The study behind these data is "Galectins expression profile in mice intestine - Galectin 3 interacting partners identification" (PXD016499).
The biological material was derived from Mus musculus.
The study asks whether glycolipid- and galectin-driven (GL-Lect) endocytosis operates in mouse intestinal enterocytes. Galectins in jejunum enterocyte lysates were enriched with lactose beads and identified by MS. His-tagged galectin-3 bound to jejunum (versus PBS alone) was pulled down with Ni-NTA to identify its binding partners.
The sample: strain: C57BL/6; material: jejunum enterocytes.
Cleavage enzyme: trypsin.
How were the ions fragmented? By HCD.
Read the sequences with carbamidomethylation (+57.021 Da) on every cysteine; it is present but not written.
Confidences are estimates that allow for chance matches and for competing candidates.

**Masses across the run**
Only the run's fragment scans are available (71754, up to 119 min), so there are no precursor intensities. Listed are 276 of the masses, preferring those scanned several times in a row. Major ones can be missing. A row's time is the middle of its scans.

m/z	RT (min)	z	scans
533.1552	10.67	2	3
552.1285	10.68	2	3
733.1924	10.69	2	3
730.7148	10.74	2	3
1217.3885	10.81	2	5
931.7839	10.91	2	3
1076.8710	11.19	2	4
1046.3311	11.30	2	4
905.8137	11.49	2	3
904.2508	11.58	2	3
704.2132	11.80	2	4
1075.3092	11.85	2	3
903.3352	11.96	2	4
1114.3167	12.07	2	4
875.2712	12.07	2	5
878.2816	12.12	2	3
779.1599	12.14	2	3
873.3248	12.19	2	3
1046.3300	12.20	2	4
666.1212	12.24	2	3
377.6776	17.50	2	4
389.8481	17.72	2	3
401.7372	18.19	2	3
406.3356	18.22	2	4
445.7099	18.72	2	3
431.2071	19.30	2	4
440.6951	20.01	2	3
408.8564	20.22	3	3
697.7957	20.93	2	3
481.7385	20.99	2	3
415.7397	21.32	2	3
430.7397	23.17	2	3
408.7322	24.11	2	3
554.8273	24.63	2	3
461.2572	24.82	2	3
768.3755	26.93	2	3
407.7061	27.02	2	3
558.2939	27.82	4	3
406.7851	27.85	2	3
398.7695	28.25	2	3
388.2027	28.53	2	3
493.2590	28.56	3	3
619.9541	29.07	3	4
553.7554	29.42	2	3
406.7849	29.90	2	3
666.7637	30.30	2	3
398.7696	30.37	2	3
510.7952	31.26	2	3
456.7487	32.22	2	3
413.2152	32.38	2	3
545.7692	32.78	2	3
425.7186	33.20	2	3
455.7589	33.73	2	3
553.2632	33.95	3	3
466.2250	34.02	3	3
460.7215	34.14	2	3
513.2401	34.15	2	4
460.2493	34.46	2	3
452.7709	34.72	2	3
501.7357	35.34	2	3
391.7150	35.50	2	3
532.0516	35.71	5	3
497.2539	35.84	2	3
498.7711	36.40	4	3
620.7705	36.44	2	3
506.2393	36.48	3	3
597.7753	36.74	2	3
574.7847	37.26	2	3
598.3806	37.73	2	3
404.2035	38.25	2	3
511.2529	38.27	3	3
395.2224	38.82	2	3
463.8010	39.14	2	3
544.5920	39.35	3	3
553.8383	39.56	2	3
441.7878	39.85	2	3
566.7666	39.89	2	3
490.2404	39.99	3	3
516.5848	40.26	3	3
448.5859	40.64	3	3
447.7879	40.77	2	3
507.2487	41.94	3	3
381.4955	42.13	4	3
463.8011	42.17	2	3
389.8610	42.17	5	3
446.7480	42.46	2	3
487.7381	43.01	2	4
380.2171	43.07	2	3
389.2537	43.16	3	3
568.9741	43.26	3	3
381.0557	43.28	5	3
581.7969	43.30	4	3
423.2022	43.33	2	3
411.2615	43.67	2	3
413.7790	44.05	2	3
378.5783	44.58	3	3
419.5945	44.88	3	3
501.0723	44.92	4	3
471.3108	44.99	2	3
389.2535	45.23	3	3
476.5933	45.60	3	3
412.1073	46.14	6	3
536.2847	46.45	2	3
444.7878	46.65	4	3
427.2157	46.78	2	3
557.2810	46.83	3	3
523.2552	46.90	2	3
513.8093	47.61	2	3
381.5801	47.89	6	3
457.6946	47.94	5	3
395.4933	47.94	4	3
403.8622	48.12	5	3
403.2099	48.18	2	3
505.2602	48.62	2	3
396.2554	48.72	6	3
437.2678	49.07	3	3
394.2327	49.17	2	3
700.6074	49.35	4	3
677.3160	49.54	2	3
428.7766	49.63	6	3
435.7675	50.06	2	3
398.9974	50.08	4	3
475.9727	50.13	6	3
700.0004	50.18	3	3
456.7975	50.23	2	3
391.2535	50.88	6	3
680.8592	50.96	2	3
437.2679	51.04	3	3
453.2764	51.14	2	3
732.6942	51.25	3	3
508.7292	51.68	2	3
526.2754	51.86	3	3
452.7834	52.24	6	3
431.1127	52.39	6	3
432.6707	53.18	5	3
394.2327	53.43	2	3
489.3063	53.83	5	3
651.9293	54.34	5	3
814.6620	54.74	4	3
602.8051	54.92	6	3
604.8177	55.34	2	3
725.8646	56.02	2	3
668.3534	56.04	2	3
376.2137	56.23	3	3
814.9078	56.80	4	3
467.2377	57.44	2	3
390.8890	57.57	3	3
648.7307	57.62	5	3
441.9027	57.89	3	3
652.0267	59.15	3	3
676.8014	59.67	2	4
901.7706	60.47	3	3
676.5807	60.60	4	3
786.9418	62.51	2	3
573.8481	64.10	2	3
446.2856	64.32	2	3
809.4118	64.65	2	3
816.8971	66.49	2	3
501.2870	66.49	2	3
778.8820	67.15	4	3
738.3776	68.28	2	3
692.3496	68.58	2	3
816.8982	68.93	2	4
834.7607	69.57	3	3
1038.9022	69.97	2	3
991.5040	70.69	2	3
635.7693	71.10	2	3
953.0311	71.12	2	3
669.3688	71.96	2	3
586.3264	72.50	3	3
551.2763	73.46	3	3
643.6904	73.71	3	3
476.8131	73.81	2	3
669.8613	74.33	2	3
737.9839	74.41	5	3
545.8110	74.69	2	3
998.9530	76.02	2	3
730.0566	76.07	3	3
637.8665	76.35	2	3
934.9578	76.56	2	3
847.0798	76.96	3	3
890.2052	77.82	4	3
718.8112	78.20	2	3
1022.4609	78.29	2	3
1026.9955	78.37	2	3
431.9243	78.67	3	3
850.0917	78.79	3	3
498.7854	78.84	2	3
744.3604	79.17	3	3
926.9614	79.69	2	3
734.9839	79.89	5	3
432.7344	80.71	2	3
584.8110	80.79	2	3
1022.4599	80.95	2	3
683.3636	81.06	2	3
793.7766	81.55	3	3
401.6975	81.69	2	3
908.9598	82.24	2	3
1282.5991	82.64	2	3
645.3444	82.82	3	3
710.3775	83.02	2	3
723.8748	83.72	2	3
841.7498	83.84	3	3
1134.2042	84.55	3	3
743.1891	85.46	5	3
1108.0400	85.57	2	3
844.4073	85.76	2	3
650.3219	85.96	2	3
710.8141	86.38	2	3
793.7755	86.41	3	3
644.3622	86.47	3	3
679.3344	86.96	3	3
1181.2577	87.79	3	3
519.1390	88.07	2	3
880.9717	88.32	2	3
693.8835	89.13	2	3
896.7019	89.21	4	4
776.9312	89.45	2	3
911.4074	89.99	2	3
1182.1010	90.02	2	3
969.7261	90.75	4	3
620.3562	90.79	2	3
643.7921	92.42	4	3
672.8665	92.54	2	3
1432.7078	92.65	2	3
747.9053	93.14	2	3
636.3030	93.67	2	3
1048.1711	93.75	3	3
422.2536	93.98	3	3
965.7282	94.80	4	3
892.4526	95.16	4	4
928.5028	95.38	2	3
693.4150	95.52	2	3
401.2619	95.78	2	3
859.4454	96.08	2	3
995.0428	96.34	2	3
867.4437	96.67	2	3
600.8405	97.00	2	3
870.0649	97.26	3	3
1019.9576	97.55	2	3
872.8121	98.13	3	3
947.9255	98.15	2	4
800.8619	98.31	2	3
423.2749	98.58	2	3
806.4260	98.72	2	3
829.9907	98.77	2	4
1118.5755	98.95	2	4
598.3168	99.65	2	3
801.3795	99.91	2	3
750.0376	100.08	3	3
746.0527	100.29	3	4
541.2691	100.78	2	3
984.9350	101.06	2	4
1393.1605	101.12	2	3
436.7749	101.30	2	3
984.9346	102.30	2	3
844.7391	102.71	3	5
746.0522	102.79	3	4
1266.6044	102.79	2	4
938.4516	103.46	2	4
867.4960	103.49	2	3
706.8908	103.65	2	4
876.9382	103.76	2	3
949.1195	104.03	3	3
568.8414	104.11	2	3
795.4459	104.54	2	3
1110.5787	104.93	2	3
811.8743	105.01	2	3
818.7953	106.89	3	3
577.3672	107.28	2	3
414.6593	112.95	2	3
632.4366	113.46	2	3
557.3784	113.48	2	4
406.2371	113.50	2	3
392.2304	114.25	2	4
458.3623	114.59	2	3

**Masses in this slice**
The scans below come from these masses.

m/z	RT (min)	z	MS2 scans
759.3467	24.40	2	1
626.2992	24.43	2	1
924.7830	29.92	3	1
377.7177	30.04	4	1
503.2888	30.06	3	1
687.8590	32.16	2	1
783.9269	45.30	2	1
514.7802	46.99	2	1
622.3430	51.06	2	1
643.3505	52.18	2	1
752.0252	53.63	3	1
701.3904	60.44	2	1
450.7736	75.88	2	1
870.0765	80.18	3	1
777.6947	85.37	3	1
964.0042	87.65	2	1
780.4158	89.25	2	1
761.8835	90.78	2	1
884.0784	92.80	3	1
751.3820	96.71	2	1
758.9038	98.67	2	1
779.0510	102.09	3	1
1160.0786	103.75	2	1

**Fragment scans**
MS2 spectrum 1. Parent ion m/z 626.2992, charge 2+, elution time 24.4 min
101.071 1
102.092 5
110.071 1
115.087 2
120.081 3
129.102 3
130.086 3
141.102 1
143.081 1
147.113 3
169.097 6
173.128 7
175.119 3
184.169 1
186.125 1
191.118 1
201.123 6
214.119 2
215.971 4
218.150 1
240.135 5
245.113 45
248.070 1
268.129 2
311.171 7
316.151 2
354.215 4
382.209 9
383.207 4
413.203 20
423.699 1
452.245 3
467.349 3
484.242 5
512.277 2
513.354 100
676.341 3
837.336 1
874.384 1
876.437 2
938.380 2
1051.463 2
Peak annotations: 147.113 is y1+ +K | 837.336 is y7+ | 938.380 is y8+ +T | 1051.463 is y9+ +I | 201.123 is b2+ +TV | 129.102 is y1-H2O+ | 130.086 is y1-NH3+ | 874.384 is y8-CH4SO+ | 173.128 is a2+
Top candidate: TVITENM[Oxidation]EGNK (confidence 0.90)

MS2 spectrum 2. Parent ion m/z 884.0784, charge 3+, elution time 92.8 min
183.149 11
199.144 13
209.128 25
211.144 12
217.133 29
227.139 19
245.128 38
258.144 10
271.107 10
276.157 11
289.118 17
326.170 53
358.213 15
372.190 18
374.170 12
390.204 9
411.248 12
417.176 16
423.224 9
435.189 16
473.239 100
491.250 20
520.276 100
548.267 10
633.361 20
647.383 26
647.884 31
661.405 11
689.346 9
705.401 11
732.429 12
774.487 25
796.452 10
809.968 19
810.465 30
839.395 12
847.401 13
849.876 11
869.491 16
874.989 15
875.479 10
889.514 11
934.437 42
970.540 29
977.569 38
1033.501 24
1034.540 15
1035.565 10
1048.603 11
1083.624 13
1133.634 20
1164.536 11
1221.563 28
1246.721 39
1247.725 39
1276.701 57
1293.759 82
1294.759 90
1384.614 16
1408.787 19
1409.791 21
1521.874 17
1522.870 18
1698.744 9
Peak annotations: 411.248 is y3+ +HVR | 689.346 is y5+ +YD | 847.401 is y7+ +SA | 934.437 is y8+ +S | 1033.501 is y9+ +V | 1164.536 is y10+ +M | 1221.563 is y11+ +G | 1384.614 is y12+ +Y | 1698.744 is y16+ | 849.876 is y16++ | 435.189 is b3+ +[Acetyl]-YTQ | 548.267 is b4+ +L | 839.395 is b6+ +QY | 289.118 is b2-H2O+ | 417.176 is b3-H2O+ | 520.276 is a4+
Top candidate: [Acetyl]-YTQLQYIGEGAYGMVSSAYDHVR (confidence 0.85) / other (confidence 0.15)

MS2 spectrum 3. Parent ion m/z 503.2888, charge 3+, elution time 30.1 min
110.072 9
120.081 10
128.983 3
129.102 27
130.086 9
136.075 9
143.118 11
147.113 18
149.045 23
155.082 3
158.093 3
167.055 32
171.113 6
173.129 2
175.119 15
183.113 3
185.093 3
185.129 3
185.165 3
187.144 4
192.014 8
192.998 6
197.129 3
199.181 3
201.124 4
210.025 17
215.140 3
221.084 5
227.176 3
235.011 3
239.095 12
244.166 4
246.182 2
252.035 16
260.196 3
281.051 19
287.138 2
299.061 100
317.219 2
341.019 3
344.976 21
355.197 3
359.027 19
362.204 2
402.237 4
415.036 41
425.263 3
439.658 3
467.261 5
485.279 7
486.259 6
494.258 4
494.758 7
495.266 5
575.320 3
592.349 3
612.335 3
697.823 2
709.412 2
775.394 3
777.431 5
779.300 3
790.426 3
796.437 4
Peak annotations: 175.119 is y1+ +R | 425.263 is y3+ +LH | 709.412 is y6+ +ANV | 796.437 is y7+ +S | 467.261 is y8++ +H | 171.113 is b2+ +GL | 158.093 is y1-NH3+ | 143.118 is a2+ | 110.072 is immonium H | 136.075 is immonium Y
Top candidate: GLKYIHSANVLHR (confidence 0.90)

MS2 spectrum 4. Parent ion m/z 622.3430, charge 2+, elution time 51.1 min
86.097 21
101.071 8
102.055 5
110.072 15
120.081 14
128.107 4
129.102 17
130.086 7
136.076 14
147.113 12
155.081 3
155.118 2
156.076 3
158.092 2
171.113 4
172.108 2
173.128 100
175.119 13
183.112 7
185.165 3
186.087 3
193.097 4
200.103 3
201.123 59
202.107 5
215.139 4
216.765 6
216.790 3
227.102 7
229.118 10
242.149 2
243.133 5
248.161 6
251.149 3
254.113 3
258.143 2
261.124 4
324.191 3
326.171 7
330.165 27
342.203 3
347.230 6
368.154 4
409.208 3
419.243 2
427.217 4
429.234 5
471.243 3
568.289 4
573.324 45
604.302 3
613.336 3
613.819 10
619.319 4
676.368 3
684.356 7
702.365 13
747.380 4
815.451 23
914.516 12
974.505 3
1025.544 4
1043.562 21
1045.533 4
Peak annotations: 147.113 is y1+ +K | 248.161 is y2+ +T | 347.230 is y3+ +V | 573.324 is y5+ +PE | 702.365 is y6+ +E | 815.451 is y7+ +L | 914.516 is y8+ +V | 1043.562 is y9+ +E | 201.123 is b2+ +TV | 330.165 is b3+ +E | 429.234 is b4+ +V | 129.102 is y1-H2O+ | 130.086 is y1-NH3+ | 684.356 is y6-H2O+ | 1025.544 is y9-H2O+ | 183.112 is b2-H2O+ | 173.128 is a2+ | 613.336 is parent-H2O++ | 215.139 is int. LE-CO | 227.102 is int. EP | 229.118 is int. VE | 243.133 is int. LE | 324.191 is int. EVL-H2O | 326.171 is int. PEV | 342.203 is int. EVL | 427.217 is int. PEVT | 471.243 is int. EVLE | 86.097 is immonium L/I | 102.055 is immonium E
Top candidate: TVEVLEPEVTK (confidence 0.99)

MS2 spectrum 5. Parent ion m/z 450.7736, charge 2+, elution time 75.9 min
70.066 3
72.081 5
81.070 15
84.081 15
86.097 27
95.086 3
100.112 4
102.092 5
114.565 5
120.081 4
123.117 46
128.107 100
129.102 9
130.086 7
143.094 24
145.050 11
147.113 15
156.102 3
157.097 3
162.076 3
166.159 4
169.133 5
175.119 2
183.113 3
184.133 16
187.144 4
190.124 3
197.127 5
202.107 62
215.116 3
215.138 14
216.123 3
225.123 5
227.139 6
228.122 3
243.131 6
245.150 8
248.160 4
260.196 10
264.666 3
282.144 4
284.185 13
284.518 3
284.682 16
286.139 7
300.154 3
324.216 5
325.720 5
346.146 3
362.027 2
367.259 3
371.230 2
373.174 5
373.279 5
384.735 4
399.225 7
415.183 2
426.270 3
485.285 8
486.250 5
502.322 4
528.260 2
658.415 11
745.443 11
Peak annotations: 147.113 is y1+ +K | 260.196 is y2+ +L | 373.279 is y3+ +L | 502.322 is y4+ +E | 658.415 is y6+ +GV | 745.443 is y7+ +S | 156.102 is b1+ +[Acetyl]-I | 243.131 is b2+ +S | 300.154 is b3+ +G | 399.225 is b4+ +V | 528.260 is b5+ +E | 129.102 is y1-H2O+ | 130.086 is y1-NH3+ | 225.123 is b2-H2O+ | 282.144 is b3-H2O+ | 128.107 is a1+ | 215.138 is a2+ | 371.230 is a4+ | 286.139 is int. GVE | 373.174 is int. SGVE | 72.081 is immonium V | 84.081 is immonium K-NH3 | 86.097 is immonium L/I
Top candidate: [Acetyl]-ISGVELLK (confidence 0.90)

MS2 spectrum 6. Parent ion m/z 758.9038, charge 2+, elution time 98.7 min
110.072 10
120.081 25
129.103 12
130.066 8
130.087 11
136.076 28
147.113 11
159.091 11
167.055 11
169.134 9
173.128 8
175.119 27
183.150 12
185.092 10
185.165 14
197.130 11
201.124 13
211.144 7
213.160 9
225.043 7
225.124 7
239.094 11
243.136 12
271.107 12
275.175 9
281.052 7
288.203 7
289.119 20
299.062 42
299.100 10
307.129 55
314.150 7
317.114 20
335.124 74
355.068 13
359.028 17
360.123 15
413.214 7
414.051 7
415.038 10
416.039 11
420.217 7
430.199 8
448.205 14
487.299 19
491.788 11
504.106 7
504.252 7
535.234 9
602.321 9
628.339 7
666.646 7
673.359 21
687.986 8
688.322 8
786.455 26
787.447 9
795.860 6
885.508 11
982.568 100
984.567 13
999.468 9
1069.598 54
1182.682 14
Peak annotations: 175.119 is y1+ +R | 487.299 is y4+ +LAQ | 602.321 is y5+ +D | 673.359 is y6+ +A | 786.455 is y7+ +L | 885.508 is y8+ +V | 982.568 is y9+ +P | 491.788 is y9++ | 1069.598 is y10+ +S | 1182.682 is y11+ +L | 335.124 is b2+ +[Acetyl]-EY | 448.205 is b3+ +L | 535.234 is b4+ +S | 317.114 is b2-H2O+ | 430.199 is b3-H2O+ | 307.129 is a2+ | 420.217 is a3+ | 169.134 is int. PV-CO | 173.128 is int. LS-CO | 185.092 is int. SP | 185.165 is int. VL-CO | 197.130 is int. PV | 201.124 is int. LS | 213.160 is int. VL | 136.076 is immonium Y
Top candidate: [Acetyl]-EYLSPVLADLAQR (confidence 0.75) / other (confidence 0.25)

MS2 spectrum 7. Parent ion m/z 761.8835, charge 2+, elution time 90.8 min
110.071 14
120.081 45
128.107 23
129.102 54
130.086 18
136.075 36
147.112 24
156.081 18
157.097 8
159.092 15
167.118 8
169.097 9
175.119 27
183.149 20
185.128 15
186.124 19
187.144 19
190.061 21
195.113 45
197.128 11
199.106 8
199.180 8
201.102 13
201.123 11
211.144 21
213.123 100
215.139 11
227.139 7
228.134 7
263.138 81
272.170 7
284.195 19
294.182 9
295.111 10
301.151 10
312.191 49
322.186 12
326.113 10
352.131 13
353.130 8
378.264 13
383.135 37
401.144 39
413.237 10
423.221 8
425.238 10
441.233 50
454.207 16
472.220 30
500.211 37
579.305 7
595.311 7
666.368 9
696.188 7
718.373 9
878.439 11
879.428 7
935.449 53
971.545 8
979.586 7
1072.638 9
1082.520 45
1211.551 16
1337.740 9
Peak annotations: 175.119 is y1+ +R | 322.186 is y2+ +F | 595.311 is y5+ +SSV | 666.368 is y6+ +A | 878.439 is y8+ +DP | 935.449 is y9+ +G | 1082.520 is y10+ +F | 1211.551 is y11+ +E | 213.123 is b2+ +[Acetyl]-LG | 312.191 is b3+ +V | 441.233 is b4+ +E | 195.113 is b2-H2O+ | 294.182 is b3-H2O+ | 423.221 is b4-H2O+ | 128.107 is a1+ | 185.128 is a2+ | 284.195 is a3+ | 413.237 is a4+ | 129.102 is int. GV-CO | 157.097 is int. GV | 169.097 is int. PA | 120.081 is immonium F
Top candidate: [Acetyl]-LGVEFGDPASSVFR (confidence 0.85) / other (confidence 0.15)

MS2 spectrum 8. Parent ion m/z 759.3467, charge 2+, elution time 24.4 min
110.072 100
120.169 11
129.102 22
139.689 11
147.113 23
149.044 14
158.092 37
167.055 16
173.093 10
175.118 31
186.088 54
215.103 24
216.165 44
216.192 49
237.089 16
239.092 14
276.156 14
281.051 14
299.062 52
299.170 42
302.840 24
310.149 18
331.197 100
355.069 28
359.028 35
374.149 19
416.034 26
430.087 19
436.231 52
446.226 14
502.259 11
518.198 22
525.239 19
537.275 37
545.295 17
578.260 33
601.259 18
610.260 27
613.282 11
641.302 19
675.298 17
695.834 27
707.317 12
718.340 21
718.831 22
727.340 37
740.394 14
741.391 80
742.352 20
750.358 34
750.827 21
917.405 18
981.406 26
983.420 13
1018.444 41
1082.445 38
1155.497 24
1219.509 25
Peak annotations: 237.089 is y2+ +M[Oxidation]A | 374.149 is y3+ +H | 518.198 is y5+ +GS | 981.406 is y9+ | 1082.445 is y10+ +T | 1219.509 is y11+ +H | 610.260 is y11++ | 186.088 is b2+ +NA | 299.170 is b3+ +I | 436.231 is b4+ +H | 537.275 is b5+ +T | 641.302 is b12++ | 173.093 is y2-CH4SO+ | 310.149 is y3-CH4SO+ | 525.239 is y6-CH4SO+ | 917.405 is y9-CH4SO+ | 578.260 is y11-CH4SO++ | 601.259 is y11-H2O++ | 158.092 is a2+ | 727.340 is parent-CH4SO++ | 750.827 is parent-NH3++ | 110.072 is immonium H
Top candidate: NAIHTYTQAGSHM[Oxidation]A (confidence 0.99)

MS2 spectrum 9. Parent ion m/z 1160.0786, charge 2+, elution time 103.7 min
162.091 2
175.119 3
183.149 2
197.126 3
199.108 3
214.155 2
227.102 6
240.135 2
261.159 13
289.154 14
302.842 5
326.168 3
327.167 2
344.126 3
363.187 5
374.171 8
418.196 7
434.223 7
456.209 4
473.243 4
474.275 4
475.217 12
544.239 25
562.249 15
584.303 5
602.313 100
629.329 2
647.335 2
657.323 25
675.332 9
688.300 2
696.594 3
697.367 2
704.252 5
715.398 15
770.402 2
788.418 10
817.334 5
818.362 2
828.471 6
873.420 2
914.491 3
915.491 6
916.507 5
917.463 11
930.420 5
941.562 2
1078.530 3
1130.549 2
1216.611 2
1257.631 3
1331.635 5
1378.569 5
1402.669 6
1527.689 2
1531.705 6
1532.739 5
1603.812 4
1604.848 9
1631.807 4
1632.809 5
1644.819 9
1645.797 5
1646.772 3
Peak annotations: 363.187 is y3+ +SEK | 434.223 is y4+ +A | 602.313 is y6+ +PA | 715.398 is y7+ +I | 828.471 is y8+ +L | 941.562 is y9+ +I | 1216.611 is y11+ +CD | 1331.635 is y12+ +D | 1402.669 is y13+ +A | 1531.705 is y14+ +E | 1644.819 is y15+ +L | 289.154 is b2+ +[Delta:H(2)C(2)]-VY | 418.196 is b3+ +E | 475.217 is b4+ +G | 562.249 is b5+ +S | 675.332 is b6+ +I | 788.418 is b7+ +L | 917.463 is b8+ +E | 1378.569 is b12+ | 584.303 is y6-H2O+ | 544.239 is b5-H2O+ | 657.323 is b6-H2O+ | 770.402 is b7-H2O+ | 261.159 is a2+ | 647.335 is a6+ | 240.135 is int. PAA | 327.167 is int. PAAS | 456.209 is int. PAASE
Top candidate: [Delta:H(2)C(2)]-VYEGSILEADCDILIPAASEK (confidence 0.90)

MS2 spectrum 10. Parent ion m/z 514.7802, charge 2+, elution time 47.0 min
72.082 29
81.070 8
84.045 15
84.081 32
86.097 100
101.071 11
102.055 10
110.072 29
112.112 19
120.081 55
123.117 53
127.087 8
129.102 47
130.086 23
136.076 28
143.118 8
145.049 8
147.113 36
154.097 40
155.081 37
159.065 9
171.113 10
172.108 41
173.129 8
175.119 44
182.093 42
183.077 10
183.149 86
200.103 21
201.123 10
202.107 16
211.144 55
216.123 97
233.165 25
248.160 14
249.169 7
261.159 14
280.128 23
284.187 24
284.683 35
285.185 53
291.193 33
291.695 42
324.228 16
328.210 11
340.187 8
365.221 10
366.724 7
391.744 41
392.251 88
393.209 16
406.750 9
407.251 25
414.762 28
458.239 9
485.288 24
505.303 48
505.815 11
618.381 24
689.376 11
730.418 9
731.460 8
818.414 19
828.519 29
Peak annotations: no assignments
Top candidate: unknown

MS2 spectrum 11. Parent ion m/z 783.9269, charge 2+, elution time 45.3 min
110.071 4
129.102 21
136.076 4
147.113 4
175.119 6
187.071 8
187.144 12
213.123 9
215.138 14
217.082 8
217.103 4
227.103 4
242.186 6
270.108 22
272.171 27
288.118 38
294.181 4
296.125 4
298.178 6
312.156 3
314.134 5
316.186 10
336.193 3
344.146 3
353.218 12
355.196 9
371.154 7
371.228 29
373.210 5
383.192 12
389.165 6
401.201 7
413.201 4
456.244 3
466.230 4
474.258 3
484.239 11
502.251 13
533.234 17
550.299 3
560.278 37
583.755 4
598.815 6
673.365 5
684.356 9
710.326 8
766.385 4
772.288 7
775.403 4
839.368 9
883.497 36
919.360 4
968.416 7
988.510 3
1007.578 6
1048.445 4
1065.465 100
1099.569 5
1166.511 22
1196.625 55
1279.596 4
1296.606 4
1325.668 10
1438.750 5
Peak annotations: 175.119 is y1+ +R | 560.278 is y6+ | 673.365 is y7+ +L | 883.497 is y9+ +PL | 1099.569 is y11+ +SE | 1196.625 is y12+ +P | 598.815 is y12++ | 1325.668 is y13+ +E | 1438.750 is y14+ +L | 242.186 is b2+ +KL | 371.228 is b3+ +E | 684.356 is b6+ +PSE | 1007.578 is b9+ +PLL | 353.218 is b3-H2O+ | 296.125 is int. EPS-H2O | 314.134 is int. EPS
Top candidate: KLEPSEPLLPGGSSR (confidence 0.99)

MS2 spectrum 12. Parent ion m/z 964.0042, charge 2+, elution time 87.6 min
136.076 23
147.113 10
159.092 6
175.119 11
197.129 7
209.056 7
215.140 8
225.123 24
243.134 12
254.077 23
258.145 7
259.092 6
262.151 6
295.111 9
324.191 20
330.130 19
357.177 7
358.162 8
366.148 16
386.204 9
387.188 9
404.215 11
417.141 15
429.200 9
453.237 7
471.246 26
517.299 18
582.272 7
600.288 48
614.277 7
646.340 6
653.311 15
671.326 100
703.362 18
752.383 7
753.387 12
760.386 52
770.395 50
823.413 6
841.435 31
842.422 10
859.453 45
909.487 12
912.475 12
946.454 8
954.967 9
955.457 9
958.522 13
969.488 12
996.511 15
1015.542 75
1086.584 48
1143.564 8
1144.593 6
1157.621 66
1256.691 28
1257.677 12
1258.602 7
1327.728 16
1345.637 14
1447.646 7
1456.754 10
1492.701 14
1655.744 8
Peak annotations: 147.113 is y1+ +K | 404.215 is y3+ +QE | 517.299 is y4+ +I | 646.340 is y5+ +E | 703.362 is y6+ +G | 760.386 is y7+ +G | 859.453 is y8+ +V | 958.522 is y9+ +V | 1015.542 is y10+ +G | 1086.584 is y11+ +A | 1157.621 is y12+ +A | 1256.691 is y13+ +V | 1327.728 is y14+ +A | 1456.754 is y15+ +E | 243.134 is b2+ +[Acetyl]-LS | 471.246 is b4+ +VE | 600.288 is b5+ +E | 671.326 is b6+ +A | 770.395 is b7+ +V | 841.435 is b8+ +A | 912.475 is b9+ +A | 969.488 is b10+ +G | 258.145 is y2-H2O+ | 386.204 is y3-H2O+ | 387.188 is y3-NH3+ | 842.422 is y8-NH3+ | 225.123 is b2-H2O+ | 324.191 is b3-H2O+ | 453.237 is b4-H2O+ | 653.311 is b6-H2O+ | 752.383 is b7-H2O+ | 823.413 is b8-H2O+ | 215.140 is a2+ | 259.092 is int. EE | 330.130 is int. EEA | 357.177 is int. GGEI | 358.162 is int. VEE | 429.200 is int. VEEA
Top candidate: [Acetyl]-LSVEEAVAAGVVGGEIQEK (confidence 0.75) / other (confidence 0.25)

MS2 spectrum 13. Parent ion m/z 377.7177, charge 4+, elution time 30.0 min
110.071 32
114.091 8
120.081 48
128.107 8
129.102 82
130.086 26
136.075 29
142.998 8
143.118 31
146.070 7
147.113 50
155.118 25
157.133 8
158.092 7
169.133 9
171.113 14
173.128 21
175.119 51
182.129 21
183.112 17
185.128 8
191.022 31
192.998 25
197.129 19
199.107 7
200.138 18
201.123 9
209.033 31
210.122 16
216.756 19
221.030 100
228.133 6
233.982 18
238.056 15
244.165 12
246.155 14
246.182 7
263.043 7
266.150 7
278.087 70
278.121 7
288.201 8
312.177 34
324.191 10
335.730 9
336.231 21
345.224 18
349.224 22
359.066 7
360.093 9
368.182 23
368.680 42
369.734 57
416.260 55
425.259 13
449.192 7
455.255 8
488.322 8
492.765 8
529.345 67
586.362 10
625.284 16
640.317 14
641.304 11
Same neutral mass as scan 3, at another charge and at about the same time. Shared peaks include that scan's b2+, y1+ and y3+.
Peak annotations: 175.119 is y1+ +R | 312.177 is y2+ +H | 425.259 is y3+ +L | 266.150 is y7+++ | 171.113 is b2+ +GL | 492.765 is b9++ | 158.092 is y1-NH3+ | 143.118 is a2+ | 110.071 is immonium H | 136.075 is immonium Y
Top candidate: GLKYIHSANVLHR (confidence 0.99)

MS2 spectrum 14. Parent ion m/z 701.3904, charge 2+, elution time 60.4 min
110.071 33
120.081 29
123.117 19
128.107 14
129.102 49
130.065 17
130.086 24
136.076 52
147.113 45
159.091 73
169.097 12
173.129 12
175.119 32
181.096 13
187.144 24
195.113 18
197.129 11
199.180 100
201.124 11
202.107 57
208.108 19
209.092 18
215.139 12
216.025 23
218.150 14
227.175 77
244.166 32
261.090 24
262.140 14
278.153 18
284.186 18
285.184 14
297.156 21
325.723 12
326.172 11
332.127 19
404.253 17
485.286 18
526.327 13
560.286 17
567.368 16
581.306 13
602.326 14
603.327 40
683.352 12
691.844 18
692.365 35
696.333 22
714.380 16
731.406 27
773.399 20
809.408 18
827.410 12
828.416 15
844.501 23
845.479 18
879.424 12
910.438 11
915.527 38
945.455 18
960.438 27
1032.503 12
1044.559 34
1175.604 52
Peak annotations: 147.113 is y1+ +K | 218.150 is y2+ +A | 404.253 is y4+ +SV | 731.406 is y7+ +QQA | 844.501 is y8+ +I | 915.527 is y9+ +A | 1044.559 is y10+ +E | 1175.604 is y11+ +M | 227.175 is b2+ +II | 129.102 is y1-H2O+ | 130.086 is y1-NH3+ | 201.124 is y2-NH3+ | 714.380 is y7-NH3+ | 199.180 is a2+ | 332.127 is int. MEA
Top candidate: IIMEAIQQASVAK (confidence 0.99)

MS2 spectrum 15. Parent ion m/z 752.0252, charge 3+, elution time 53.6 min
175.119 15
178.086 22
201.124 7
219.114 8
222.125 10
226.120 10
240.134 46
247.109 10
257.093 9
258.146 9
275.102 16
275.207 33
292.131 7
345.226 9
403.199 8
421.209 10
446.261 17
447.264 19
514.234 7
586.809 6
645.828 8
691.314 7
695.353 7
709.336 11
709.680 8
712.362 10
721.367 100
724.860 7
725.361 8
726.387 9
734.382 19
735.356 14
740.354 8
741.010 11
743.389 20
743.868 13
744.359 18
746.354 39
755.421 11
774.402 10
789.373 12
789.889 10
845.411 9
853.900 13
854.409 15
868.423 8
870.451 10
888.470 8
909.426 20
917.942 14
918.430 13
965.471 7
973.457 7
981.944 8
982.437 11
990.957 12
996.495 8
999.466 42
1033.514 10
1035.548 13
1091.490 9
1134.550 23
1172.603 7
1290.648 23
Peak annotations: no assignments
Top candidate: none found

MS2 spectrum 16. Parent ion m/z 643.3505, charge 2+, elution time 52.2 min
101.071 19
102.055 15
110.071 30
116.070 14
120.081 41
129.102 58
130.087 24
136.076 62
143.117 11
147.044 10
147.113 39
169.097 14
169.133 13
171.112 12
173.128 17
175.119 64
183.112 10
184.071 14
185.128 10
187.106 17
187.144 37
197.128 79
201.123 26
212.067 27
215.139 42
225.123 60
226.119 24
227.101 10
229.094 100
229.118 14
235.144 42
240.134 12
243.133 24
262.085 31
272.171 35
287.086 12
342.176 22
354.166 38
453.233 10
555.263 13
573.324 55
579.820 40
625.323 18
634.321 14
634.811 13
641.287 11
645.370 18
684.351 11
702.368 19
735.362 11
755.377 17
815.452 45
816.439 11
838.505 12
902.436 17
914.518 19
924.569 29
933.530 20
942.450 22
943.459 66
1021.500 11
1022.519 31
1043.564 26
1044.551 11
Compared with scan 4, the neutral mass is about 42.02 Da heavier. Shared peaks include scan 4's y1+, y5+, y6+, y7+, y8+ and y9+. Moved by the same mass: scan 4's b2+ to 243.133.
Peak annotations: 147.113 is y1+ +K | 573.324 is y5+ | 702.368 is y6+ +E | 815.452 is y7+ +L | 914.518 is y8+ +V | 1043.564 is y9+ +E | 243.133 is b2+ +[Acetyl]-TV | 129.102 is y1-H2O+ | 130.087 is y1-NH3+ | 684.351 is y6-H2O+ | 225.123 is b2-H2O+ | 354.166 is b3-H2O+ | 453.233 is b4-H2O+ | 116.070 is a1+ | 215.139 is a2+ | 102.055 is immonium E
Top candidate: [Acetyl]-TVEVLEPEVTK (confidence 0.60) / other (confidence 0.40)

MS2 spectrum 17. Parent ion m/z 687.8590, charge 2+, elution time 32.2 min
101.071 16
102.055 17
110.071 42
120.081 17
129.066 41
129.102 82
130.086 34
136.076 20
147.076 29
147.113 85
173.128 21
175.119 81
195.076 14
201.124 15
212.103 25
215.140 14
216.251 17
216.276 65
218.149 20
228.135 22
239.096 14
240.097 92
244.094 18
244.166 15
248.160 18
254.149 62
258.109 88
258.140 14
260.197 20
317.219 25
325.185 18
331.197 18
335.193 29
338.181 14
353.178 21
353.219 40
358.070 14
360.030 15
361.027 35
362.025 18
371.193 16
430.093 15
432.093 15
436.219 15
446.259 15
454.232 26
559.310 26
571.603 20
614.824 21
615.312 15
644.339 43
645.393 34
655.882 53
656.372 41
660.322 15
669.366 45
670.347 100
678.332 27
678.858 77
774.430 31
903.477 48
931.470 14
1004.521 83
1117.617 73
Peak annotations: 147.113 is y1+ +K | 260.197 is y2+ +I | 317.219 is y3+ +G | 446.259 is y4+ +E | 645.393 is y6+ +AK | 774.430 is y7+ +E | 903.477 is y8+ +E | 1004.521 is y9+ +T | 1117.617 is y10+ +L | 559.310 is y10++ | 258.109 is b2+ +EQ | 371.193 is b3+ +L | 129.102 is y1-H2O+ | 130.086 is y1-NH3+ | 614.824 is y11-NH3++ | 240.097 is b2-H2O+ | 353.178 is b3-H2O+ | 454.232 is b4-H2O+ | 102.055 is a1+ | 678.858 is parent-H2O++ | 101.071 is immonium Q
Top candidate: EQLTEEAKEGIK (confidence 0.99)

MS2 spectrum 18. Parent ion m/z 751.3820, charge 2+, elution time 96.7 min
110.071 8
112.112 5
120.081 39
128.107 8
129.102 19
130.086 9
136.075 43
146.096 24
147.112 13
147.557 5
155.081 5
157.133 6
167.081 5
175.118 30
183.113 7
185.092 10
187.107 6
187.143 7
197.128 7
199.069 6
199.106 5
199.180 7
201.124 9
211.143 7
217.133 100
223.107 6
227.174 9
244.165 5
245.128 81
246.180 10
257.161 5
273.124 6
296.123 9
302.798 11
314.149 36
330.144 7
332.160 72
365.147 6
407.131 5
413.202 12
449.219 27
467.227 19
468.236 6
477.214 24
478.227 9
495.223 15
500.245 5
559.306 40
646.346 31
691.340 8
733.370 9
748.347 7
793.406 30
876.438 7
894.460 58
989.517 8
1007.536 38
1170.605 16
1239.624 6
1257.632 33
Peak annotations: 147.112 is y1+ +K | 246.180 is y2+ +V | 559.306 is y5+ +PSE | 793.406 is y7+ +FS | 894.460 is y8+ +T | 1007.536 is y9+ +L | 1170.605 is y10+ +Y | 1257.632 is y11+ +S | 245.128 is b2+ +[Delta:H(2)C(2)]-FA | 332.160 is b3+ +S | 495.223 is b4+ +Y | 129.102 is y1-H2O+ | 130.086 is y1-NH3+ | 876.438 is y8-H2O+ | 989.517 is y9-H2O+ | 1239.624 is y11-H2O+ | 314.149 is b3-H2O+ | 477.214 is b4-H2O+ | 691.340 is b6-H2O+ | 146.096 is a1+ | 217.133 is a2+ | 467.227 is a4+ | 167.081 is int. SP-H2O | 185.092 is int. SP | 413.202 is int. PSEV | 120.081 is immonium F | 136.075 is immonium Y
Top candidate: [Delta:H(2)C(2)]-FASYLTFSPSEVK (confidence 0.85) / other (confidence 0.15)

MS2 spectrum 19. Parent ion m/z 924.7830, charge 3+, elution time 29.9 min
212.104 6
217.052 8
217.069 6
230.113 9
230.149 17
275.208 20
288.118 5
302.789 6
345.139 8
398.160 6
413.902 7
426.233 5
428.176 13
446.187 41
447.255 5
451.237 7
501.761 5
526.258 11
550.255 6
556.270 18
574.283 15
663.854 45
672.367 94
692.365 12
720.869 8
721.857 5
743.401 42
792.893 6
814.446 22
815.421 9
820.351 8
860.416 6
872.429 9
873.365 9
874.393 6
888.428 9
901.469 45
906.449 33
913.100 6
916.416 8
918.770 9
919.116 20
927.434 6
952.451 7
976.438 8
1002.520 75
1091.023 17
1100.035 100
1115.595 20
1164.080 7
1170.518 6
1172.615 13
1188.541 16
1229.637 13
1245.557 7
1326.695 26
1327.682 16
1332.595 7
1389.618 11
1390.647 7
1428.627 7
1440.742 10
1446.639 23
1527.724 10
Peak annotations: no assignments
Top candidate: none found

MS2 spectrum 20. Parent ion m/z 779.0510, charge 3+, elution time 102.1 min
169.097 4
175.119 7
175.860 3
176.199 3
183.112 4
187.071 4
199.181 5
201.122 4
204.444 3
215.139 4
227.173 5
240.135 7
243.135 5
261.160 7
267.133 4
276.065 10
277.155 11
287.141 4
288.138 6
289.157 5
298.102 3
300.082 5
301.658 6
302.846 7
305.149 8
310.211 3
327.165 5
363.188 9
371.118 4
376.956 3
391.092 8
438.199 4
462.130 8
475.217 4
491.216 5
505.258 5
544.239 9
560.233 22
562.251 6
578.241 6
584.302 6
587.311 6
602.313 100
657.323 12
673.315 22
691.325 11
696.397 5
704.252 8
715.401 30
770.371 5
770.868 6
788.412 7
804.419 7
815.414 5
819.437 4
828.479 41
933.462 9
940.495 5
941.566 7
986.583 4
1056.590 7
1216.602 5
Against scan 9, the neutral mass is about 15.99 Da heavier. Recurring here: scan 9's y3+, y6+, y7+, y8+, y9+ and y11+. Moved by the same mass: that scan's b2+ to 305.149, b4+ to 491.216, b5+ to 578.241, b6+ to 691.325, b7+ to 804.419.
Peak annotations: 363.188 is y3+ +SEK | 505.258 is y5+ +AA | 602.313 is y6+ +P | 301.658 is y6++ | 715.401 is y7+ +I | 828.479 is y8+ +L | 941.566 is y9+ +I | 1056.590 is y10+ +D | 1216.602 is y11+ +C | 305.149 is b2+ +[Acetyl]-VY | 491.216 is b4+ +EG | 578.241 is b5+ +S | 691.325 is b6+ +I | 804.419 is b7+ +L | 933.462 is b8+ +E | 584.302 is y6-H2O+ | 657.323 is y12-H2O++ | 287.141 is b2-H2O+ | 560.233 is b5-H2O+ | 673.315 is b6-H2O+ | 277.155 is a2+ | 169.097 is int. PA | 183.112 is int. SI-H2O | 187.071 is int. EG | 199.181 is int. IL-CO | 201.122 is int. SI | 215.139 is int. LE-CO | 227.173 is int. IL | 240.135 is int. PAA | 243.135 is int. LE | 276.065 is int. DC | 327.165 is int. PAAS | 391.092 is int. DCD | 462.130 is int. ADCD
Top candidate: [Acetyl]-VYEGSILEADCDILIPAASEK (confidence 0.85) / other (confidence 0.15)

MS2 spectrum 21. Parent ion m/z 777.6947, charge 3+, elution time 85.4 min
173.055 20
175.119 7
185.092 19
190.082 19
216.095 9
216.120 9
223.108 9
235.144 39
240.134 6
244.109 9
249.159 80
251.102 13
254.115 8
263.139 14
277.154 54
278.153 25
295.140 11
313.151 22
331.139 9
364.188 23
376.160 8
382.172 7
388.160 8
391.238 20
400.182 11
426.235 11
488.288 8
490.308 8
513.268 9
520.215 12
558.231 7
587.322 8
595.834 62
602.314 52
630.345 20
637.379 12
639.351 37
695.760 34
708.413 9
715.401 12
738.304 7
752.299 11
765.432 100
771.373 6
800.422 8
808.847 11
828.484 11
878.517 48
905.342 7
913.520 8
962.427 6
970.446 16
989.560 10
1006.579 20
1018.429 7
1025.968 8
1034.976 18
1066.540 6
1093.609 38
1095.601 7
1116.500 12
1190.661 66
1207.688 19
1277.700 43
Peak annotations: 602.314 is y6+ | 715.401 is y7+ +I | 828.484 is y8+ +L | 970.446 is y18++ | 1034.976 is y19++ +E | 1116.500 is y20++ +Y | 263.139 is b2+ +VY | 1025.968 is y19-H2O++ | 235.144 is a2+ | 364.188 is a3+
Top candidate: VYEGSILEADCDILIPAASEK plus a calcium ion in place of two protons (+37.947 Da), site not determined (confidence 0.40) / other (confidence 0.60)

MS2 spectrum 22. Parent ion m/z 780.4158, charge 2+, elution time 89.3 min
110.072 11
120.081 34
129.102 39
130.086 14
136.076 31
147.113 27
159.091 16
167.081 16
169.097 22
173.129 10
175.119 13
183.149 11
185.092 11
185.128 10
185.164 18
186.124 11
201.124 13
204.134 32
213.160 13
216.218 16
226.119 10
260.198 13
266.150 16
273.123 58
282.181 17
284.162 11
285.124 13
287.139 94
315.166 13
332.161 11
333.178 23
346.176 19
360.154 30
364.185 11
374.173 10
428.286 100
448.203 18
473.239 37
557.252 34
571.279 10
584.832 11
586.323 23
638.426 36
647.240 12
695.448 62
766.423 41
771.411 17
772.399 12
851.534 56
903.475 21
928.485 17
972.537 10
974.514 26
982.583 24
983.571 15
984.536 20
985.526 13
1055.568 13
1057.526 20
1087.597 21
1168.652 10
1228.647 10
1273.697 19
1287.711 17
Peak annotations: 147.113 is y1+ +K | 260.198 is y2+ +L | 903.475 is y7+ | 1273.697 is y11+ | 287.139 is b3+ +QTG | 129.102 is y1-H2O+ | 130.086 is y1-NH3+ | 771.411 is parent-H2O++
Top candidate: QTGGSLLTEPCRLK (confidence 0.90)

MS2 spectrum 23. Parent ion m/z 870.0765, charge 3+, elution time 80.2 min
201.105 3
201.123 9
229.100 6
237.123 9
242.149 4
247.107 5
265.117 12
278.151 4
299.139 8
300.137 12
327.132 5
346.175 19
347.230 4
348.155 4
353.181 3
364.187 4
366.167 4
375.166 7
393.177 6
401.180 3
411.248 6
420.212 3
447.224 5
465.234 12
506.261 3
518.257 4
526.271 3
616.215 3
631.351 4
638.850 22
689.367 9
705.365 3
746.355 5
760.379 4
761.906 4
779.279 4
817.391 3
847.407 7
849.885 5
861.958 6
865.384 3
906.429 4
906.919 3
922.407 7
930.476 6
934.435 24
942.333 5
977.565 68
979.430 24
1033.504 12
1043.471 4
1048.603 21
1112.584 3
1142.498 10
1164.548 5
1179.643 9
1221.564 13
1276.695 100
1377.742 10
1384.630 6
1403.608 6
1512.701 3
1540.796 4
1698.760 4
Relative to scan 2, this peptide measures about 42.01 Da lighter. The peaks in common include that scan's y7+, y8+, y9+, y10+, y11+, y12+, y16+ and y16++. Shifted by that mass: scan 2's b3+ to 393.177, b4+ to 506.261.
Peak annotations: 411.248 is y3+ +HVR | 526.271 is y4+ +D | 760.379 is y6+ +AY | 847.407 is y7+ +S | 934.435 is y8+ +S | 1033.504 is y9+ +V | 1164.548 is y10+ +M | 1221.564 is y11+ +G | 1384.630 is y12+ +Y | 1512.701 is y14+ +GA | 1698.760 is y16+ +GE | 849.885 is y16++ | 906.429 is y17++ +I | 265.117 is b2+ +YT | 393.177 is b3+ +Q | 506.261 is b4+ +L | 979.430 is y18-NH3++ | 1043.471 is y19-NH3++ | 247.107 is b2-H2O+ | 375.166 is b3-H2O+ | 237.123 is a2+
Top candidate: YTQLQYIGEGAYGMVSSAYDHVR (confidence 0.99)
Looks chimeric with: YYSSDYYYVGGFYGGCNEALMK [z=3] - 278.151 is y2+ | 327.132 is b2+ | 705.365 is y6+ | 922.407 is y8+ | 1142.498 is y10+ | 1403.608 is y13+

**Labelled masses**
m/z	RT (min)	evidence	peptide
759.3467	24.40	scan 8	NAIHTYTQAGSHM[Oxidation]A
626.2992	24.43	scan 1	TVITENM[Oxidation]EGNK
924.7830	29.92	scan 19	no label
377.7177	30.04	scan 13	GLKYIHSANVLHR
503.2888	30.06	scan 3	GLKYIHSANVLHR
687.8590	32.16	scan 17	EQLTEEAKEGIK
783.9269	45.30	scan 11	KLEPSEPLLPGGSSR
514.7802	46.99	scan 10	no label
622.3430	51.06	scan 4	TVEVLEPEVTK
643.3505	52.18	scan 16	[Acetyl]-TVEVLEPEVTK (uncertain)
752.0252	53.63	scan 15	no label
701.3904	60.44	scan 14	IIMEAIQQASVAK
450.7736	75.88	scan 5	[Acetyl]-ISGVELLK
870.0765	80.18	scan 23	YTQLQYIGEGAYGMVSSAYDHVR
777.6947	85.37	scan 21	VYEGSILEADCDILIPAASEK with a calcium ion in place of two protons (+37.947 Da); the site is not settled (only a guess)
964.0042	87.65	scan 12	[Acetyl]-LSVEEAVAAGVVGGEIQEK (uncertain)
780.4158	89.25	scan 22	QTGGSLLTEPCRLK
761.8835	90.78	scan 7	[Acetyl]-LGVEFGDPASSVFR
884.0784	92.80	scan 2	[Acetyl]-YTQLQYIGEGAYGMVSSAYDHVR
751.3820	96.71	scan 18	[Delta:H(2)C(2)]-FASYLTFSPSEVK
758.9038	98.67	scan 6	[Acetyl]-EYLSPVLADLAQR (uncertain)
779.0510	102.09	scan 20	[Acetyl]-VYEGSILEADCDILIPAASEK
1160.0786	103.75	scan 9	[Delta:H(2)C(2)]-VYEGSILEADCDILIPAASEK